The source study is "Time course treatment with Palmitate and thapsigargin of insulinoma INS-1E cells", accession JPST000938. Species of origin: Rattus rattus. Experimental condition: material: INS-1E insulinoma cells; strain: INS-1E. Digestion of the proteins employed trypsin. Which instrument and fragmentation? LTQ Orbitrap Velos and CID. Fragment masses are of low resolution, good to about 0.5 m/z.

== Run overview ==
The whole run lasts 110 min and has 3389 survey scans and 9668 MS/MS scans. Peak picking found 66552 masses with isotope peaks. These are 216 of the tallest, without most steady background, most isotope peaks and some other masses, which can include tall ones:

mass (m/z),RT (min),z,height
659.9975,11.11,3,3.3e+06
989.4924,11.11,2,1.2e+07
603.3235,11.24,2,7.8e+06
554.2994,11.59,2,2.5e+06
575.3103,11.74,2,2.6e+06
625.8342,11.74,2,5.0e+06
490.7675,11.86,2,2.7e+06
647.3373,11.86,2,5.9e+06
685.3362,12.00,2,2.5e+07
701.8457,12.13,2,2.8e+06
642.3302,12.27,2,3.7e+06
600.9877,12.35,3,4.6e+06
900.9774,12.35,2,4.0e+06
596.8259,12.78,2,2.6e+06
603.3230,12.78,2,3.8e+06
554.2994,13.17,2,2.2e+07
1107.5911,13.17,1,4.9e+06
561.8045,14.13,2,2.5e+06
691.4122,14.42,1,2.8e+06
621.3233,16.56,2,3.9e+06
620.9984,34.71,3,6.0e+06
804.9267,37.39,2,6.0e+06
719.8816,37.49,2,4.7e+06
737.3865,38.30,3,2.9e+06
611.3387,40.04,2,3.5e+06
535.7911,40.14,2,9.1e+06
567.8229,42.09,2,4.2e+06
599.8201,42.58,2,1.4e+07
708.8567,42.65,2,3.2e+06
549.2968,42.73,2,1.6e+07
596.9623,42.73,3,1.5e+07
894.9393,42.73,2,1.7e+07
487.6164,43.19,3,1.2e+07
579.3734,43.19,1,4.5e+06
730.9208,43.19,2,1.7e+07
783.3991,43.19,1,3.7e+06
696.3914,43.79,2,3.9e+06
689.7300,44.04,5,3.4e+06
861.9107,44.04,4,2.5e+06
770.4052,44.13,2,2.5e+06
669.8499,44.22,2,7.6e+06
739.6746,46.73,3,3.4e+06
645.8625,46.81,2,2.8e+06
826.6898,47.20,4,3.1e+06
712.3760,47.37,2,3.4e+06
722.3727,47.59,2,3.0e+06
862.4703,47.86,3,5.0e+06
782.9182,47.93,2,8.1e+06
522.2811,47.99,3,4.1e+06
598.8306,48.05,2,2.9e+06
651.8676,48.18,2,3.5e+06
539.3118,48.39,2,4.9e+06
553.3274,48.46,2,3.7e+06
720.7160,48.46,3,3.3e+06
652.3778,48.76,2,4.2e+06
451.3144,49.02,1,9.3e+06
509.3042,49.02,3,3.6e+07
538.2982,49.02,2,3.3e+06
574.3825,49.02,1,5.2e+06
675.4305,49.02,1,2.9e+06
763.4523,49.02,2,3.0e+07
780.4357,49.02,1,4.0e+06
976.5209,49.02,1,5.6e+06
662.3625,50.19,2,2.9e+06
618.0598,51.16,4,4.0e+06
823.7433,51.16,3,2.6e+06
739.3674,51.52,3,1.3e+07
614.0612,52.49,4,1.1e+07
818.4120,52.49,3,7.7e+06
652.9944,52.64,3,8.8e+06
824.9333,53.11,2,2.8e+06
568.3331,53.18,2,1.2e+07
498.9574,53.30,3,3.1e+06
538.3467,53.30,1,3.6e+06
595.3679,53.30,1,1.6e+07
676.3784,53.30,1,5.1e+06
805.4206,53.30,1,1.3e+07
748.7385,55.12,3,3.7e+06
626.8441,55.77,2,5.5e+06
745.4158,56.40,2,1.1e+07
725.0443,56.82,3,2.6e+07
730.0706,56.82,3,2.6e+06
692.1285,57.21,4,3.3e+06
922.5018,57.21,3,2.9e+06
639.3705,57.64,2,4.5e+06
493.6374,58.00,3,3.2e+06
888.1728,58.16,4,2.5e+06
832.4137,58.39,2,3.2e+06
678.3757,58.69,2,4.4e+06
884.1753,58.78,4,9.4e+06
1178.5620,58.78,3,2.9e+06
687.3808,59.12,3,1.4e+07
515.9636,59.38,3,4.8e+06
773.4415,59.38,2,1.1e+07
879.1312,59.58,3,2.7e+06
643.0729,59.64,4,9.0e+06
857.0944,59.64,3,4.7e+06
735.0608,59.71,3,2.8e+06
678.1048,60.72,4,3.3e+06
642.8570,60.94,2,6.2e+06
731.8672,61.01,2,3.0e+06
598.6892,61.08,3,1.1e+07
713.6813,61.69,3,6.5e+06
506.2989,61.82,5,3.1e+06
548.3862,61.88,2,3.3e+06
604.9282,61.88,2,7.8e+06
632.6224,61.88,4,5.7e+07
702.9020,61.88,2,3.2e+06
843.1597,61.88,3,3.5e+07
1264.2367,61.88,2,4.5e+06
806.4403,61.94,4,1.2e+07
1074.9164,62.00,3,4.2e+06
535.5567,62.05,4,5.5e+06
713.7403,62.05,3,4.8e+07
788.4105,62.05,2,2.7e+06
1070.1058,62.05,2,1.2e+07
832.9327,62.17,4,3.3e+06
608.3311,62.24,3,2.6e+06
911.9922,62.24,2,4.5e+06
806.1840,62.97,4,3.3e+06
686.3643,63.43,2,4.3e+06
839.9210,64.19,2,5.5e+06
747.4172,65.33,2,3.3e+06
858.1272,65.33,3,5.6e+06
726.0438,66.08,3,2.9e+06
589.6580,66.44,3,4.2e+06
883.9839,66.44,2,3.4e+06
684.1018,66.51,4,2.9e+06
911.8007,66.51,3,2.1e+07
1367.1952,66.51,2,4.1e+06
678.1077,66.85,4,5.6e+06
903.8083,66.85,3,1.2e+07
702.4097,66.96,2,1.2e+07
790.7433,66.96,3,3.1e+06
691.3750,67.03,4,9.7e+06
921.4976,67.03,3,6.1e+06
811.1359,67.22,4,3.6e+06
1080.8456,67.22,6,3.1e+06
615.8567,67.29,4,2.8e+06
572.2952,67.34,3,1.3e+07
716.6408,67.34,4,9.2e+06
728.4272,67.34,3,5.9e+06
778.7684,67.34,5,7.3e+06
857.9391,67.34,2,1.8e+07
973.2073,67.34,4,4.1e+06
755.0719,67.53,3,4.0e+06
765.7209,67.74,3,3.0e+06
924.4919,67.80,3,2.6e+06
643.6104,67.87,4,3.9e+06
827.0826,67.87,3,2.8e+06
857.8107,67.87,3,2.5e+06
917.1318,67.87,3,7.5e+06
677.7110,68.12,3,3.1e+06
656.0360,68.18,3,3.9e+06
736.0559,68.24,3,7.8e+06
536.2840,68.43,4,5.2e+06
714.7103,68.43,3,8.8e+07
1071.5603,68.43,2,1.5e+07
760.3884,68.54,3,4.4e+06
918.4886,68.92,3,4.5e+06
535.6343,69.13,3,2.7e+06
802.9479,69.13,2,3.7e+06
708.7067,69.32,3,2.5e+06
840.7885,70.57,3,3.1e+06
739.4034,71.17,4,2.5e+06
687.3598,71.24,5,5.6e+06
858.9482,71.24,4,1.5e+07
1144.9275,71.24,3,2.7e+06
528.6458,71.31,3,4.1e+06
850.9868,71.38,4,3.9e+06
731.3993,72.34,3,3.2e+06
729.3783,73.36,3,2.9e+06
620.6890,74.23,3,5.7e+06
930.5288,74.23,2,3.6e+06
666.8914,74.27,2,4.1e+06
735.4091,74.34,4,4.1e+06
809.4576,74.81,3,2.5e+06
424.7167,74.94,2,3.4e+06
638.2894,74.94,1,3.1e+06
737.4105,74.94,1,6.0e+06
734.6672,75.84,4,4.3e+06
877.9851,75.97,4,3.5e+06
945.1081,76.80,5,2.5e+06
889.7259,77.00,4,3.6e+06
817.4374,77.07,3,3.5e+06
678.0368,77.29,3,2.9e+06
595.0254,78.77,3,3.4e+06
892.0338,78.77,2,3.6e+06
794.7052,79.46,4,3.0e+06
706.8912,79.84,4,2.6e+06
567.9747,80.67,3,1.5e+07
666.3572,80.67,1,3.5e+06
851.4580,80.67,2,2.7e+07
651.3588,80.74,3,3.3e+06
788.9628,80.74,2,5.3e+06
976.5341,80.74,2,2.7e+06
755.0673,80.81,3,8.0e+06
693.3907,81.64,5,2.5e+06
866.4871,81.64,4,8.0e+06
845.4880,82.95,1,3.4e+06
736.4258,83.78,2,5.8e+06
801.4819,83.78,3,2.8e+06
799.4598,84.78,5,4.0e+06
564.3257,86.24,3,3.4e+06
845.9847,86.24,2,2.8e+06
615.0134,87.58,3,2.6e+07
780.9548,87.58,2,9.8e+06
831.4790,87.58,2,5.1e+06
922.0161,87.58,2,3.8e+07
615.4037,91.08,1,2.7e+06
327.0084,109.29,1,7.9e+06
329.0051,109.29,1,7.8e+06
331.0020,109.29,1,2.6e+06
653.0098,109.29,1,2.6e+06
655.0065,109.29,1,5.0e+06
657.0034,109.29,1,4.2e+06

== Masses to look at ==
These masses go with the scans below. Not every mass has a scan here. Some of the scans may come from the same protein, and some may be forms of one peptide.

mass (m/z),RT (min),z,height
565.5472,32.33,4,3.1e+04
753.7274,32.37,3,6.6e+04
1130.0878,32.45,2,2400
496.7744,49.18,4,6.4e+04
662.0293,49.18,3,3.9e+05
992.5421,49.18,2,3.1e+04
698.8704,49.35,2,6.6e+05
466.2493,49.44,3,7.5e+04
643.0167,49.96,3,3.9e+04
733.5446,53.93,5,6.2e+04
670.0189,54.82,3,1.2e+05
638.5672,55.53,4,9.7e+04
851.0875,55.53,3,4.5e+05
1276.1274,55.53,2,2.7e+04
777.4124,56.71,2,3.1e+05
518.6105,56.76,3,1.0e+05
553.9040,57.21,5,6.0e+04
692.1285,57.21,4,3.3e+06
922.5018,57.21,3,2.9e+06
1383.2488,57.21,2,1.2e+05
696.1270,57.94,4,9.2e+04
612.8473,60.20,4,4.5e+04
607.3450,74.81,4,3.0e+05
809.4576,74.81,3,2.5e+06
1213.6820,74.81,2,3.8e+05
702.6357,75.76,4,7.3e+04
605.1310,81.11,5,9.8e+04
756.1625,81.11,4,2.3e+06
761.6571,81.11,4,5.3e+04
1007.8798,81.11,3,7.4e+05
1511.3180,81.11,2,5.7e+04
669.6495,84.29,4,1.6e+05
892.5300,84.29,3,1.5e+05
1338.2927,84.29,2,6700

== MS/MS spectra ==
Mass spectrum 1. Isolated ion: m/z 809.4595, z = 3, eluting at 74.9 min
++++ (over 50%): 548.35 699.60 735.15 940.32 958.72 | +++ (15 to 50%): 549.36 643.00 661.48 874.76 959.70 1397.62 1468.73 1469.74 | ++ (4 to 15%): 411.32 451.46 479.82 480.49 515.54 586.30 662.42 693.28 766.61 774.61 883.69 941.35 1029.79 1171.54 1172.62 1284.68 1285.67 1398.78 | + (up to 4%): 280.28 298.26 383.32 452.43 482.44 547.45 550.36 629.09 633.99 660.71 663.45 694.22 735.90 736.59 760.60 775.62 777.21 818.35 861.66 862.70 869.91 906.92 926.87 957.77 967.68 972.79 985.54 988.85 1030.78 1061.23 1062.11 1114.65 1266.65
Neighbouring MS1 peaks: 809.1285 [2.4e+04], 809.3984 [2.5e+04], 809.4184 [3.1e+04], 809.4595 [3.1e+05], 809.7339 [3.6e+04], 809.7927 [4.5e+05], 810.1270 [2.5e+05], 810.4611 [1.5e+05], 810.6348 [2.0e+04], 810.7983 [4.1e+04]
Ranking:
1) (itraq8)-TEAESYEGLLAPSLIPK(itraq8) - very strong, 99%
Interpreted peaks:
451.46 → y1
548.35 → y2
661.48 → y3
861.66 → y5
958.72 → y6
479.82 → y6++
1029.79 → y7
515.54 → y7++
985.54 → b6
1114.65 → b7
1171.54 → b8
586.30 → b8++
1284.68 → b9
643.00 → b9++
1397.62 → b10
699.60 → b10++
1468.73 → b11
735.15 → b11++
883.69 → b14++
940.32 → b15++
1266.65 → b9-H2O
633.99 → b9-H2O++
874.76 → b14-H2O++
452.43 → y1 iso1
549.36 → y2 iso1
662.42 → y3 iso1
959.70 → y6 iso1
1030.78 → y7 iso1
1172.62 → b8 iso1
1285.67 → b9 iso1
1398.78 → b10 iso1
1469.74 → b11 iso1

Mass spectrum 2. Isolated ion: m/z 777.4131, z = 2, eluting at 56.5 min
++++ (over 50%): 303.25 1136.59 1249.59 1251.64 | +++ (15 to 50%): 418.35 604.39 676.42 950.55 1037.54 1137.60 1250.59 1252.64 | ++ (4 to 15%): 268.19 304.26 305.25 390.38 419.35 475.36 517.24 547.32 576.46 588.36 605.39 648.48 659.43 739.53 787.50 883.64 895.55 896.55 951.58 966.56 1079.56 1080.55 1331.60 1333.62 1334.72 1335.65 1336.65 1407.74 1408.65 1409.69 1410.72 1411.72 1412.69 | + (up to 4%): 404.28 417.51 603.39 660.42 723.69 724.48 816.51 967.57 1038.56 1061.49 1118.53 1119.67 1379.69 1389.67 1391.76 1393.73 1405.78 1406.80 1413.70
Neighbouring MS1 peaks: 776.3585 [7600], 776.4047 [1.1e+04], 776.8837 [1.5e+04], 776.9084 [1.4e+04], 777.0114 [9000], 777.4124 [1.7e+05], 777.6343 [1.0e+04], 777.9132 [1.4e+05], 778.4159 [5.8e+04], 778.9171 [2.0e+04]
Ranking:
1) (itraq8)-LGEYQAAVDGAR - very strong, 99%
Interpreted peaks:
303.25 → y3
517.24 → y5
588.36 → y6
659.43 → y7
787.50 → y8
950.55 → y9
1079.56 → y10
1136.59 → y11
475.36 → b2
604.39 → b3
895.55 → b5
966.56 → b6
1037.54 → b7
1251.64 → b9
1379.69 → b11
1061.49 → y10-H2O
1118.53 → y11-H2O
1119.67 → b8-NH3
390.38 → a1
576.46 → a3
739.53 → a4
418.35 → b1 or y4
605.39 → b3 iso1
660.42 → y7 iso1
896.55 → b5 iso1
951.58 → y9 iso1
967.57 → b6 iso1
1038.56 → b7 iso1
1080.55 → y10 iso1
1137.60 → y11 iso1
1252.64 → b9 iso1

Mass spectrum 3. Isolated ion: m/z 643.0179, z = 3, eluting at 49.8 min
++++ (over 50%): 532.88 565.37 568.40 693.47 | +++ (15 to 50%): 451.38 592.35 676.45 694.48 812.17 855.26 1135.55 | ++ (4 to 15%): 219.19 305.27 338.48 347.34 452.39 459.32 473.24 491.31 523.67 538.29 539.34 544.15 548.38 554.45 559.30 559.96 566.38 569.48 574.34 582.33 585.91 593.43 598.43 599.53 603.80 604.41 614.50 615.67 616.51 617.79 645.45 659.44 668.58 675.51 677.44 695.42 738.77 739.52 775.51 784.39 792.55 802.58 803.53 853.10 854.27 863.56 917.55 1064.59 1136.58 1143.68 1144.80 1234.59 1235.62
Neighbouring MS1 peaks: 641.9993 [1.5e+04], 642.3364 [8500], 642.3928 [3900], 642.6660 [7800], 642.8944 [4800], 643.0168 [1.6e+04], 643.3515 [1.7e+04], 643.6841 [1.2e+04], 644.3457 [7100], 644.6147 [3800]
Ranking:
1) (itraq8)-GETPLDM(ox)AVQNK(itraq8) - very strong, 99%
Interpreted peaks:
451.38 → y1
565.37 → y2
693.47 → y3
347.34 → y3++
792.55 → y4
863.56 → y5
668.58 → y9++
491.31 → b2
592.35 → b3
802.58 → b5
917.55 → b6
459.32 → b6++
1064.59 → b7
532.88 → b7++
1135.55 → b8
568.40 → b8++
1234.59 → b9
617.79 → b9++
738.77 → b11++
548.38 → y2-NH3
675.51 → y3-H2O
676.45 → y3-NH3
775.51 → y4-NH3
554.45 → y7-H2O++
659.44 → y9-H2O++
473.24 → b2-H2O
574.34 → b3-H2O
784.39 → b5-H2O
559.30 → b8-H2O++
452.39 → y1 iso1
566.38 → y2 iso1
593.43 → b3 iso1
677.44 → y3-NH3 iso1
694.48 → y3 iso1
803.53 → b5 iso1
1136.58 → b8 iso1
1235.62 → b9 iso1

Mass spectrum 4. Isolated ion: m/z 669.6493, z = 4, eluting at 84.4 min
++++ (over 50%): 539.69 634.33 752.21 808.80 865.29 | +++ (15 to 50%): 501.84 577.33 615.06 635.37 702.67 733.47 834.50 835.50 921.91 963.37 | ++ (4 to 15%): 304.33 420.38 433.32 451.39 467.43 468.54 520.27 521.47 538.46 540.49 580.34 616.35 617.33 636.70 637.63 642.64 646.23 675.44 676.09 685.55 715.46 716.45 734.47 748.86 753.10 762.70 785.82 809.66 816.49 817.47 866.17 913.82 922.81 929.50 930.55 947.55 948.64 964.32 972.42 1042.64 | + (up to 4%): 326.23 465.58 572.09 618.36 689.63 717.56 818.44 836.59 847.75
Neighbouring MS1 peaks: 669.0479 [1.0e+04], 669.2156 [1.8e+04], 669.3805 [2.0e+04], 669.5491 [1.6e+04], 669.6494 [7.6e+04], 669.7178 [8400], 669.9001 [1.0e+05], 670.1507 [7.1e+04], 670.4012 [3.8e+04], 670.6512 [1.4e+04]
Ranking:
1) (itraq8)-DLLK(itraq8)PDLVLLLTVNSEER - very strong, 99%
Interpreted peaks:
304.33 → y2
433.32 → y3
520.27 → y4
634.33 → y5
733.47 → y6
834.50 → y7
947.55 → y8
420.38 → b1
702.67 → b7++
752.21 → b8++
808.80 → b9++
865.29 → b10++
921.91 → b11++
972.42 → b12++
616.35 → y5-H2O
617.33 → y5-NH3
716.45 → y6-NH3
816.49 → y7-H2O
817.47 → y7-NH3
929.50 → y8-H2O
1042.64 → y9-H2O
963.37 → b12-H2O++
618.36 → y5-NH3 iso1
635.37 → y5 iso1
717.56 → y6-NH3 iso1
734.47 → y6 iso1
818.44 → y7-NH3 iso1
835.50 → y7 iso1
948.64 → y8 iso1

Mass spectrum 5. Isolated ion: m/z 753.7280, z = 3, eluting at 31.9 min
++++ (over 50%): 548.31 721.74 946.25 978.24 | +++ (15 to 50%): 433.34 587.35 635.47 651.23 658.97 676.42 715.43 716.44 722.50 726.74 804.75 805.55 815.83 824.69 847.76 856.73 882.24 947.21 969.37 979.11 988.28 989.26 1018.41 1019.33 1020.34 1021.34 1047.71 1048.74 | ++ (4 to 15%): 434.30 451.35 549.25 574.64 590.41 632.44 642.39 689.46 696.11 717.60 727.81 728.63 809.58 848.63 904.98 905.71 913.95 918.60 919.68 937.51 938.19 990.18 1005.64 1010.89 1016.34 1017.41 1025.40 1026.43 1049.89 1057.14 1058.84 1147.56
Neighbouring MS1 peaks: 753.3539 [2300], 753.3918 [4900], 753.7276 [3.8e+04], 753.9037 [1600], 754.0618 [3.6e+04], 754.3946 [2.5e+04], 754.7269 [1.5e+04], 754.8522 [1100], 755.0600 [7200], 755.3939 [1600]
Ranking:
1) (itraq8)-QDQELEK(itraq8)ETVM(ox)ER - very strong, 99%
Interpreted peaks:
451.35 → y3
651.23 → y5
856.73 → y11++
913.95 → y12++
433.34 → b1
548.31 → b2
676.42 → b3
805.55 → b4
918.60 → b5
1047.71 → b6
904.98 → b10++ or y12-H2O++
549.25 → b2 iso1
1048.74 → b6 iso1

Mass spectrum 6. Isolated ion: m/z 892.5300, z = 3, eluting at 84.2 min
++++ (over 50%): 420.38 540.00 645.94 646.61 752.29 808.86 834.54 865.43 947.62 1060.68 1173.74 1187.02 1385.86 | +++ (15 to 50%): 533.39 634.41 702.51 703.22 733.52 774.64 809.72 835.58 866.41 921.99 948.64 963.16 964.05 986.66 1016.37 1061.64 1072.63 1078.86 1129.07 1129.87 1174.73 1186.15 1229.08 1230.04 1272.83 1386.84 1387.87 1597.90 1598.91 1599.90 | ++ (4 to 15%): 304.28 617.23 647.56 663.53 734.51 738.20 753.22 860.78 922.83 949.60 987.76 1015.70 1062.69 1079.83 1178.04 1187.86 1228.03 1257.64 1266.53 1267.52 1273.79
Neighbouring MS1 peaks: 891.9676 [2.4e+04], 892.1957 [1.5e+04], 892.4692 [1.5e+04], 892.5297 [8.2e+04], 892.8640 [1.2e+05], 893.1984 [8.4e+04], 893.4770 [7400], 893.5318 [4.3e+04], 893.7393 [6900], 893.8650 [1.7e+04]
The same neutral mass as scan 4, in a different charge state and at about the same time. The peaks in common include scan 4's b9++, b10++, b11++, y2, y5, y6, y7 and y8.
Ranking:
1) (itraq8)-DLLK(itraq8)PDLVLLLTVNSEER - very strong, 99%
Interpreted peaks:
304.28 → y2
634.41 → y5
733.52 → y6
834.54 → y7
947.62 → y8
1060.68 → y9
1173.74 → y10
1272.83 → y11
1385.86 → y12
1597.90 → y14
1015.70 → y15++
1072.63 → y16++
1129.07 → y17++
420.38 → b1
533.39 → b2
646.61 → b3
1078.86 → b4
540.00 → b4++
645.94 → b6++
702.51 → b7++
752.29 → b8++
808.86 → b9++
865.43 → b10++
921.99 → b11++
1187.02 → b16++
1178.04 → b16-H2O++
647.56 → b3 iso1
734.51 → y6 iso1
835.58 → y7 iso1
948.64 → y8 iso1
1061.64 → y9 iso1
1079.83 → b4 iso1
1174.73 → y10 iso1
1273.79 → y11 iso1
1386.84 → y12 iso1
1598.91 → y14 iso1

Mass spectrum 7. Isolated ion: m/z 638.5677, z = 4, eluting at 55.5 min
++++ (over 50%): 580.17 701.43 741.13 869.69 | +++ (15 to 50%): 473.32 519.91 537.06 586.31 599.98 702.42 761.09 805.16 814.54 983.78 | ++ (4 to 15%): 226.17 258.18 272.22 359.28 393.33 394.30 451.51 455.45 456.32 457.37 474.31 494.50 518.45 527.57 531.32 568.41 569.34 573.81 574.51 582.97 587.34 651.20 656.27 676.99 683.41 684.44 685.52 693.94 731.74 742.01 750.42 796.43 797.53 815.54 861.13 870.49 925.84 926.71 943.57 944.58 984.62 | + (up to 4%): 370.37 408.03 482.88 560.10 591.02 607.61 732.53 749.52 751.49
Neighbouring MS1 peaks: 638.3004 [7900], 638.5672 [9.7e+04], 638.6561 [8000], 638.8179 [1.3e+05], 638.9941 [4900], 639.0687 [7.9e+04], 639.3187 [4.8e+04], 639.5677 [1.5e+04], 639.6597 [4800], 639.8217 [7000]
Ranking:
1) (itraq8)-YRDVAEC(cam)GPQQELDLNSPR - very strong, 99%
Interpreted peaks:
272.22 → y2
359.28 → y3
473.32 → y4
586.31 → y5
701.43 → y6
814.54 → y7
943.57 → y8
370.37 → b3++
455.45 → b5++
519.91 → b6++
599.98 → b7++
676.99 → b9++
741.13 → b10++
805.16 → b11++
869.69 → b12++
983.78 → b14++
568.41 → y5-H2O
569.34 → y5-NH3
683.41 → y6-H2O
684.44 → y6-NH3
474.31 → y4 iso1
587.34 → y5 iso1
685.52 → y6-NH3 iso1
702.42 → y6 iso1
815.54 → y7 iso1
944.58 → y8 iso1

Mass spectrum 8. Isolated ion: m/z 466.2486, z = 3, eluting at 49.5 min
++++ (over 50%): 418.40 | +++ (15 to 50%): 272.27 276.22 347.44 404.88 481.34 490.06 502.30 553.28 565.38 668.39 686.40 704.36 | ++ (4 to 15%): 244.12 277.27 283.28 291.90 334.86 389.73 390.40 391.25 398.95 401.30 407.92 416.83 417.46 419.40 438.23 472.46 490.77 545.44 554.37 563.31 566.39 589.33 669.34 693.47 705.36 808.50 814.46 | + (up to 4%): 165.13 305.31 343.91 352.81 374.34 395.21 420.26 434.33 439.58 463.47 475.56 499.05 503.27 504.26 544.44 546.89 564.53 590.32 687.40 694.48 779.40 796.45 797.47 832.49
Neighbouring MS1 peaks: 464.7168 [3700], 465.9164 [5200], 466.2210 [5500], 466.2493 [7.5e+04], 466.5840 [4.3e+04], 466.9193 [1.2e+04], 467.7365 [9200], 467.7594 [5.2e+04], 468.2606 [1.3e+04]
Ranking:
1) (itraq8)-LFQDSTEPR - very strong, 99%
Interpreted peaks:
272.27 → y2
401.30 → y3
502.30 → y4
589.33 → y5
704.36 → y6
352.81 → y6++
832.49 → y7
416.83 → y7++
418.40 → b1
565.38 → b2
283.28 → b2++
693.47 → b3
347.44 → b3++
808.50 → b4
404.88 → b4++
563.31 → b7++
407.92 → y7-H2O++
481.34 → y8-H2O++
390.40 → a1
490.06 → b6-H2O++ or y8++
419.40 → b1 iso1
503.27 → y4 iso1
566.39 → b2 iso1
590.32 → y5 iso1
694.48 → b3 iso1
705.36 → y6 iso1

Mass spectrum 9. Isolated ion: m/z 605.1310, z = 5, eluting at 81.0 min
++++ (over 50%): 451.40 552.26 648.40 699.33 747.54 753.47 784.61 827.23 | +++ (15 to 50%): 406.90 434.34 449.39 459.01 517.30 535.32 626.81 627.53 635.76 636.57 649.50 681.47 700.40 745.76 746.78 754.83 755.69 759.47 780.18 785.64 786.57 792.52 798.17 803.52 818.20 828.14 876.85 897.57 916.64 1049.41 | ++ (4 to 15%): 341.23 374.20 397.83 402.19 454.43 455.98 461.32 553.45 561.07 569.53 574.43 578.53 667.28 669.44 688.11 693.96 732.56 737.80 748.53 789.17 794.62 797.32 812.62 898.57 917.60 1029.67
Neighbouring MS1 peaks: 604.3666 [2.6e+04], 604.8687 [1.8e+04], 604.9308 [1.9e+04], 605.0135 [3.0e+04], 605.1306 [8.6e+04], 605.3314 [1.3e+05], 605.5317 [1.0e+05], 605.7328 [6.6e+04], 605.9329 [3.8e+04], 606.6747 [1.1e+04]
Ranking:
1) (itraq8)-ETLVYLTHLDYVDTEIIM(ox)TK(itraq8) - very strong, 99%
Interpreted peaks:
451.40 → y1
552.26 → y2
699.33 → y3
812.62 → y4
578.53 → y7++
759.47 → y16+++
535.32 → b2
648.40 → b3
747.54 → b4
688.11 → b9++
745.76 → b10++
827.23 → b11++
517.30 → b2-H2O
434.34 → b1 or y1-NH3
553.45 → y2 iso1
649.50 → b3 iso1
700.40 → y3 iso1
748.53 → b4 iso1

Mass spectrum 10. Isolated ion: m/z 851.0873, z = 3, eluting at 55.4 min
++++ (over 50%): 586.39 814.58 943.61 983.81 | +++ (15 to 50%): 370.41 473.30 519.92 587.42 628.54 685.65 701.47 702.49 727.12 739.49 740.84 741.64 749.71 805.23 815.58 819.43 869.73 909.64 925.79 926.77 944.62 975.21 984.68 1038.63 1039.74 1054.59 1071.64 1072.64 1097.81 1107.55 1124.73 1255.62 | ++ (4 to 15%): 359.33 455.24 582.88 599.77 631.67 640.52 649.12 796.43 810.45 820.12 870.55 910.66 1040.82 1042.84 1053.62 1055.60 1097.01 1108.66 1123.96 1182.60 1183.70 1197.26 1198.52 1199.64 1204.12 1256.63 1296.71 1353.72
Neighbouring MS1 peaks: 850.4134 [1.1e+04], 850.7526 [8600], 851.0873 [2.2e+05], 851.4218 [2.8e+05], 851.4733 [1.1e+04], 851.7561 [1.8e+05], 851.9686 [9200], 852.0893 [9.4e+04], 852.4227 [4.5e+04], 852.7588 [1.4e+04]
The same neutral mass as scan 7, at another charge and at about the same time. Shared peaks include that scan's b12++, b14++, y3, y4, y5, y6, y7 and y8.
Ranking:
1) (itraq8)-YRDVAEC(cam)GPQQELDLNSPR - very strong, 99%
Interpreted peaks:
359.33 → y3
473.30 → y4
586.39 → y5
701.47 → y6
814.58 → y7
943.61 → y8
1071.64 → y9
1296.71 → y11
649.12 → y11++
1353.72 → y12
1042.84 → y18++
739.49 → b3
370.41 → b3++
909.64 → b5
1038.63 → b6
519.92 → b6++
1255.62 → b8
628.54 → b8++
740.84 → b10++
805.23 → b11++
869.73 → b12++
983.81 → b14++
1053.62 → y9-H2O
1054.59 → y9-NH3
587.42 → y5 iso1
702.49 → y6 iso1
815.58 → y7 iso1
910.66 → b5 iso1
944.62 → y8 iso1
1039.74 → b6 iso1
1055.60 → y9-NH3 iso1
1072.64 → y9 iso1
1256.63 → b8 iso1

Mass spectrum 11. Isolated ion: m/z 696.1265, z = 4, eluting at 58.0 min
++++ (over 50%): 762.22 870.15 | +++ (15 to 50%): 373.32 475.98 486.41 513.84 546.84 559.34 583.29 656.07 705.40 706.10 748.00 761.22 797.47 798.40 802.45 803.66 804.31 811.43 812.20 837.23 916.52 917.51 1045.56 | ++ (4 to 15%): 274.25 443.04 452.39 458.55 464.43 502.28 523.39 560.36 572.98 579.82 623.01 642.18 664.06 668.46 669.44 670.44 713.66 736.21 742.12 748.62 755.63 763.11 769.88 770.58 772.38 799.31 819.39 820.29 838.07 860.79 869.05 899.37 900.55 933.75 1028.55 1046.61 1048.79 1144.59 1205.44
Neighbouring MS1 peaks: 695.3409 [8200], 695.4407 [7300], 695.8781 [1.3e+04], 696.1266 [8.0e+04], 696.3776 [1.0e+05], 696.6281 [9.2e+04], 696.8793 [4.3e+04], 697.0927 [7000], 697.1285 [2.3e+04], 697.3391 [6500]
Ranking: no reliable match

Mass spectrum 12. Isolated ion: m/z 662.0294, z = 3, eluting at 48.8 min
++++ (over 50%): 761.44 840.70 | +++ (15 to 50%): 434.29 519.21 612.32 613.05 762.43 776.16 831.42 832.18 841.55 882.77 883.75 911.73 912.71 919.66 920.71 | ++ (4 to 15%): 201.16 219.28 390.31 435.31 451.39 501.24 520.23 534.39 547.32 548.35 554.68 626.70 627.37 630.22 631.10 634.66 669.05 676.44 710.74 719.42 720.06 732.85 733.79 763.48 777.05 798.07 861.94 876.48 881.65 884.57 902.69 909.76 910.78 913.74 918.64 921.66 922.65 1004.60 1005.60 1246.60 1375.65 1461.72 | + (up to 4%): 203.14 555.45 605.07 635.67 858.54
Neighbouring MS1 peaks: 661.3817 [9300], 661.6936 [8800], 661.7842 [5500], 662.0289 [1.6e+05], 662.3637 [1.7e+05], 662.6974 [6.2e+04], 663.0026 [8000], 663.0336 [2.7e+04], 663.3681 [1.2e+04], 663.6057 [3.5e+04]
Ranking:
1) (itraq8)-EIEK(itraq8)DLEEQSR - very strong, 99%
Interpreted peaks:
390.31 → y3
519.21 → y4
761.44 → y6
876.48 → y7
719.42 → y9++
776.16 → y10++
434.29 → b1
547.32 → b2
676.44 → b3
612.32 → b5++
669.05 → b6++
733.79 → b7++
798.07 → b8++
861.94 → b9++
501.24 → y4-H2O
630.22 → y5-H2O
435.31 → b1 iso1
520.23 → y4 iso1
548.35 → b2 iso1
631.10 → y5-H2O iso1
762.43 → y6 iso1

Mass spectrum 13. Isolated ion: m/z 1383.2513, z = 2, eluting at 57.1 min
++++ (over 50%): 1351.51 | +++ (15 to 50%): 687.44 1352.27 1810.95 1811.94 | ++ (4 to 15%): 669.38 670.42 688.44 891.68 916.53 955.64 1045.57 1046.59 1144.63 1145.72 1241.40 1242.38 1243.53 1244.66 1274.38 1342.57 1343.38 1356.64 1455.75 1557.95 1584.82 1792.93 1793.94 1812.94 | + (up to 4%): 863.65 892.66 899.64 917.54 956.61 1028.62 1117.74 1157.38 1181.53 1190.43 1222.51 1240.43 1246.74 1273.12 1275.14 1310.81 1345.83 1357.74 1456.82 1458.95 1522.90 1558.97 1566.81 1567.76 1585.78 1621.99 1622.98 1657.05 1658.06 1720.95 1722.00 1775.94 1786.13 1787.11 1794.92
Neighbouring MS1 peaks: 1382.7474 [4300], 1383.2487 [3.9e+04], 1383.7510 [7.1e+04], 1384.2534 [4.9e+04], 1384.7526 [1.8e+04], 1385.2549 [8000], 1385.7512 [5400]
Ranking:
1) (itraq8)-M(ox)AK(itraq8)PEEVLVVENDQGEVVR - very strong, 99%
Interpreted peaks:
687.44 → y6
916.53 → y8
1045.57 → y9
1144.63 → y10
1455.75 → y13
1584.82 → y14
1810.95 → y16
955.64 → b3
1310.81 → b6
1522.90 → b8
1621.99 → b9
1720.95 → b10
669.38 → y6-H2O
670.42 → y6-NH3
1566.81 → y14-H2O
1792.93 → y16-H2O
1793.94 → y16-NH3
688.44 → y6 iso1
917.54 → y8 iso1
956.61 → b3 iso1
1046.59 → y9 iso1
1145.72 → y10 iso1
1456.82 → y13 iso1
1585.78 → y14 iso1
1622.98 → b9 iso1
1722.00 → b10 iso1
1794.92 → y16-NH3 iso1
1811.94 → y16 iso1

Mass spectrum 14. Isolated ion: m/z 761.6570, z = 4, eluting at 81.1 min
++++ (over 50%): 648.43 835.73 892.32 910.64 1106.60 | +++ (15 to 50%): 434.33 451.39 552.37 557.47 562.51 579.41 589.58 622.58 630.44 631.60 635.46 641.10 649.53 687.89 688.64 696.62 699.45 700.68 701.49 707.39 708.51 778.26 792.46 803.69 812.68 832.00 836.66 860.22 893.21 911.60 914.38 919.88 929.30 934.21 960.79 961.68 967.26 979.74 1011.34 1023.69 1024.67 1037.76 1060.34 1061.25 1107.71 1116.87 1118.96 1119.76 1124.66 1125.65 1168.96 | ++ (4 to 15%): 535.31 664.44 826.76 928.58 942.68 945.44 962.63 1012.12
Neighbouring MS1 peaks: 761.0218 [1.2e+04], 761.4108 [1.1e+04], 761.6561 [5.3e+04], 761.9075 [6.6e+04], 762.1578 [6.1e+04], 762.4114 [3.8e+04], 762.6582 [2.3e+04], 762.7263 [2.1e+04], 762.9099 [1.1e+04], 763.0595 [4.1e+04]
Relative to scan 9, this peptide measures about 21.98 Da heavier. Recurring here: scan 9's b2, b3, y1, y2, y3 and y4. Moved by the same mass, divided by the ion's charge: that scan's y7++ to 589.58.
Ranking:
1) (itraq8)-ETLVYLTHLDYVDTEIIM(ox)TK(itraq8) plus a sodium ion in place of a proton (+21.982 Da), site not determined - strong, 90%
Interpreted peaks:
451.39 → y1
552.37 → y2
699.45 → y3
812.68 → y4
589.58 → y7++
696.62 → y9++
778.26 → y10++
835.73 → y11++
892.32 → y12++
960.79 → y13++
641.10 → y13+++
1011.34 → y14++
434.33 → b1
535.31 → b2
648.43 → b3
910.64 → b5
1023.69 → b6
1124.66 → b7
631.60 → b8++
934.21 → b13++
1060.34 → b15++
1116.87 → b16++
630.44 → b3-H2O
649.53 → b3 iso1
911.60 → b5 iso1
1024.67 → b6 iso1
1125.65 → b7 iso1

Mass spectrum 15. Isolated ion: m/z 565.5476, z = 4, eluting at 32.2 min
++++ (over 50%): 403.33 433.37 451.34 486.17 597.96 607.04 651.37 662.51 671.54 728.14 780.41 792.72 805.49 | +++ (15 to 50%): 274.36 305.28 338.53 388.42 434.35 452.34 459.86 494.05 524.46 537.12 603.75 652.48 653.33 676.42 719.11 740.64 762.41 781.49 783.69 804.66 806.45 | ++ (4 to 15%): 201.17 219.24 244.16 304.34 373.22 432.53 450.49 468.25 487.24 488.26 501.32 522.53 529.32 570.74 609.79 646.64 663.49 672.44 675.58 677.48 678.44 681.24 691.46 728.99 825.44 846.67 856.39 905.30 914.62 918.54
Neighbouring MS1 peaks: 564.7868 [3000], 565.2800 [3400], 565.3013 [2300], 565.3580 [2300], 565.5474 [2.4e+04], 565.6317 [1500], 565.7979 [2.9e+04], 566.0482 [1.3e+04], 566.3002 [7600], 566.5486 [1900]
The same neutral mass as scan 5, at another charge and at about the same time. Shared peaks include scan 5's b1, b3, b4, b5, y3 and y5.
Ranking:
1) (itraq8)-QDQELEK(itraq8)ETVM(ox)ER - very strong, 99%
Interpreted peaks:
304.34 → y2
451.34 → y3
651.37 → y5
780.41 → y6
607.04 → y7++
671.54 → y8++
728.14 → y9++
792.72 → y10++
433.37 → b1
676.42 → b3
805.49 → b4
918.54 → b5
524.46 → b6++
740.64 → b7++
846.67 → b9-H2O++
434.35 → b1 iso1
452.34 → y3 iso1
677.48 → b3 iso1
781.49 → y6 iso1
806.45 → b4 iso1

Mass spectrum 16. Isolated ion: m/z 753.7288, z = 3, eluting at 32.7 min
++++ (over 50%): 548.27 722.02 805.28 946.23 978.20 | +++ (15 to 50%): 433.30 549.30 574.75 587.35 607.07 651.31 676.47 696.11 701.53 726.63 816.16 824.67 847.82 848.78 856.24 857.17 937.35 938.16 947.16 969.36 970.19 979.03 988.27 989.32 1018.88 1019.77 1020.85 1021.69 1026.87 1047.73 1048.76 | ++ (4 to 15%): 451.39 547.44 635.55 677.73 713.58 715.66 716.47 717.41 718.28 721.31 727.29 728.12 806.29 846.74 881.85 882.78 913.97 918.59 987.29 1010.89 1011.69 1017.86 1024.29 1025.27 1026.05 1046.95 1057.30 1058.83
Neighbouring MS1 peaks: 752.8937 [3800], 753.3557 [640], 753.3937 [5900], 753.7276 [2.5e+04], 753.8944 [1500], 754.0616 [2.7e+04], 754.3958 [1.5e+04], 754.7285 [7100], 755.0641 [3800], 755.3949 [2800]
The same precursor as scan 5. The peaks in common include scan 5's b1, b2, y5 and y12++.
Ranking:
1) (itraq8)-QDQELEK(itraq8)ETVM(ox)ER - very strong, 99%
Interpreted peaks:
651.31 → y5
607.07 → y7++
913.97 → y12++
433.30 → b1
548.27 → b2
978.20 → b11++
805.28 → b8++ or b4
549.30 → b2 iso1

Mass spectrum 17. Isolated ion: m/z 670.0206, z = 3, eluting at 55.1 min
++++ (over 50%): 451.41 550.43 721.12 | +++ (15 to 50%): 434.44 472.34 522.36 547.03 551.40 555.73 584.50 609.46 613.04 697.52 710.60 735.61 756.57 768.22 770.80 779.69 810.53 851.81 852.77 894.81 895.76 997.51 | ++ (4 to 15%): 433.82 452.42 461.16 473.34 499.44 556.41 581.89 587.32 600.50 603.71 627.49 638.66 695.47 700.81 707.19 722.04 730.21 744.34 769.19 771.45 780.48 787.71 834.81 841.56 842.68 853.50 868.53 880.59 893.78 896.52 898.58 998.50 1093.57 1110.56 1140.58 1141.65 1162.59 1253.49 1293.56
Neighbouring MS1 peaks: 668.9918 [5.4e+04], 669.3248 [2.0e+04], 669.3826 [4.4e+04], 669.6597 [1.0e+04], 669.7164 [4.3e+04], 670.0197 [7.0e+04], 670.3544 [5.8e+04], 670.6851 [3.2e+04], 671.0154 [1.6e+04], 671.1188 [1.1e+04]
Ranking:
1) (itraq8)-SEM(ox)EAELGGSFVK(itraq8) - very strong, 99%
Interpreted peaks:
451.41 → y1
550.43 → y2
697.52 → y3
841.56 → y5
898.58 → y6
1140.58 → y8
744.34 → y11++
868.53 → b5
997.51 → b6
499.44 → b6++
1110.56 → b7
555.73 → b7++
584.50 → b8++
613.04 → b9++
730.21 → b11++
779.69 → b12++
547.03 → b7-H2O++
1293.56 → b10-H2O
721.12 → b11-H2O++
452.42 → y1 iso1
551.40 → y2 iso1
998.50 → b6 iso1
1141.65 → y8 iso1

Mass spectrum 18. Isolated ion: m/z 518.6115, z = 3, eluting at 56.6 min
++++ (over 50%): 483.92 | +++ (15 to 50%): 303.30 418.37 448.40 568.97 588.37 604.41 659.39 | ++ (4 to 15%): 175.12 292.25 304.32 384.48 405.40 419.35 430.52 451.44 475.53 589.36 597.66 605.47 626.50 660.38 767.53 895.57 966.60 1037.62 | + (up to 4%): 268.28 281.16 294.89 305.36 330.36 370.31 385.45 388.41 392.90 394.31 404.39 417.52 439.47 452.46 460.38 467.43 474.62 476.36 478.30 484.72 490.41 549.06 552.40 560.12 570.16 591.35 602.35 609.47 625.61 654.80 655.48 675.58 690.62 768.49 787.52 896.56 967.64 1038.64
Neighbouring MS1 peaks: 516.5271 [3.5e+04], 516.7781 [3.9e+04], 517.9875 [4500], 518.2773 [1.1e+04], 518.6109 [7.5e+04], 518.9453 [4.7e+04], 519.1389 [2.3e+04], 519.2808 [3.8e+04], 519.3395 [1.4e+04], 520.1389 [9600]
The same neutral mass as scan 2, at another charge and at about the same time. Shared peaks include that scan's b3, b5, b6, b7, y3, y6, y7 and y8.
Ranking:
1) (itraq8)-LGEYQAAVDGAR - very strong, 99%
Interpreted peaks:
175.12 → y1
303.30 → y3
588.37 → y6
659.39 → y7
330.36 → y7++
787.52 → y8
394.31 → y8++
604.41 → b3
767.53 → b4
895.57 → b5
448.40 → b5++
966.60 → b6
483.92 → b6++
1037.62 → b7
626.50 → b9++
690.62 → b11++
418.37 → b1 or y4
568.97 → y11++ or b8++
589.36 → y6 iso1
605.47 → b3 iso1
660.38 → y7 iso1
768.49 → b4 iso1
896.56 → b5 iso1
967.64 → b6 iso1
1038.64 → b7 iso1

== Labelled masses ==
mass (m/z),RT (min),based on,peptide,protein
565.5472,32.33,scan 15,(itraq8)-QDQELEK(itraq8)ETVM(ox)ER,Abcc8
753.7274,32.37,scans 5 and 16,(itraq8)-QDQELEK(itraq8)ETVM(ox)ER,Abcc8
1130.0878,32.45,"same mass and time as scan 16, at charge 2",(itraq8)-QDQELEK(itraq8)ETVM(ox)ER,Abcc8
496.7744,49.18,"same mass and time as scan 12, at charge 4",(itraq8)-EIEK(itraq8)DLEEQSR,Appl1
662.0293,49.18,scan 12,(itraq8)-EIEK(itraq8)DLEEQSR,Appl1
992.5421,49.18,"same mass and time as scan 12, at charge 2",(itraq8)-EIEK(itraq8)DLEEQSR,Appl1
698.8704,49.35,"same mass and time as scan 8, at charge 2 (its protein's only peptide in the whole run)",(itraq8)-LFQDSTEPR,Tnks1bp1 (rests on one peptide)
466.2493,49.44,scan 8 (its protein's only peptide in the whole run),(itraq8)-LFQDSTEPR,Tnks1bp1 (rests on one peptide)
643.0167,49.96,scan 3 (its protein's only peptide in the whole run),(itraq8)-GETPLDM(ox)AVQNK(itraq8),Zdhhc13 (rests on one peptide)
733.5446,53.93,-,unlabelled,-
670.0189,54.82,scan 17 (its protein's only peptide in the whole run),(itraq8)-SEM(ox)EAELGGSFVK(itraq8),Nudt13 (rests on one peptide)
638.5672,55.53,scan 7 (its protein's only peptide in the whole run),(itraq8)-YRDVAEC(cam)GPQQELDLNSPR,Mcmbp (rests on one peptide)
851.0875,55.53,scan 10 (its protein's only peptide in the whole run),(itraq8)-YRDVAEC(cam)GPQQELDLNSPR,Mcmbp (rests on one peptide)
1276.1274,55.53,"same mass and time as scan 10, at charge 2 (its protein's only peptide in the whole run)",(itraq8)-YRDVAEC(cam)GPQQELDLNSPR,Mcmbp (rests on one peptide)
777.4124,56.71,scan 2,(itraq8)-LGEYQAAVDGAR,Cltc
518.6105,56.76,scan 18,(itraq8)-LGEYQAAVDGAR,Cltc
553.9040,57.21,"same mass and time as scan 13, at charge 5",(itraq8)-M(ox)AK(itraq8)PEEVLVVENDQGEVVR,Xpo1
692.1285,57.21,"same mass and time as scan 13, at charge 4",(itraq8)-M(ox)AK(itraq8)PEEVLVVENDQGEVVR,Xpo1
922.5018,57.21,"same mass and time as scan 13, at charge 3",(itraq8)-M(ox)AK(itraq8)PEEVLVVENDQGEVVR,Xpo1
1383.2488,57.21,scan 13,(itraq8)-M(ox)AK(itraq8)PEEVLVVENDQGEVVR,Xpo1
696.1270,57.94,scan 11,unlabelled,-
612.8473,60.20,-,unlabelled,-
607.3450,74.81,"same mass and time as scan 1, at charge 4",(itraq8)-TEAESYEGLLAPSLIPK(itraq8),Abcc8
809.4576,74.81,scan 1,(itraq8)-TEAESYEGLLAPSLIPK(itraq8),Abcc8
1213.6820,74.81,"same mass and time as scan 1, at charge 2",(itraq8)-TEAESYEGLLAPSLIPK(itraq8),Abcc8
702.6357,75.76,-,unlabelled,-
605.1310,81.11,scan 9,(itraq8)-ETLVYLTHLDYVDTEIIM(ox)TK(itraq8),Xpo1
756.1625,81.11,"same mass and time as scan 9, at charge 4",(itraq8)-ETLVYLTHLDYVDTEIIM(ox)TK(itraq8),Xpo1
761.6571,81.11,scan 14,"(itraq8)-ETLVYLTHLDYVDTEIIM(ox)TK(itraq8) plus a sodium ion in place of a proton (+21.982 Da), site not determined",Xpo1
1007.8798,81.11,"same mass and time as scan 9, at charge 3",(itraq8)-ETLVYLTHLDYVDTEIIM(ox)TK(itraq8),Xpo1
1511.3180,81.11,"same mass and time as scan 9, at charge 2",(itraq8)-ETLVYLTHLDYVDTEIIM(ox)TK(itraq8),Xpo1
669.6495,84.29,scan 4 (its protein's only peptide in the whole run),(itraq8)-DLLK(itraq8)PDLVLLLTVNSEER,Cmpk2 (rests on one peptide)
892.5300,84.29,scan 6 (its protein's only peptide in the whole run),(itraq8)-DLLK(itraq8)PDLVLLLTVNSEER,Cmpk2 (rests on one peptide)
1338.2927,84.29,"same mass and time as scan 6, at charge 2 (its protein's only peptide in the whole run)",(itraq8)-DLLK(itraq8)PDLVLLLTVNSEER,Cmpk2 (rests on one peptide)

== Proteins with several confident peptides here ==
- Scans 1, 5, 15 and 16: 2 peptides of ATP-binding cassette sub-family C member 8 (Abcc8, Q09429, Rattus norvegicus). These scans cover residues 935-947 and 1321-1337 of its 1582 residues.
- Scans 9, 13 and 14: 2 peptides of Exportin-1 (Xpo1, Q80U96, Rattus norvegicus). These scans cover residues 424-442 and 459-478 of its 1071 residues.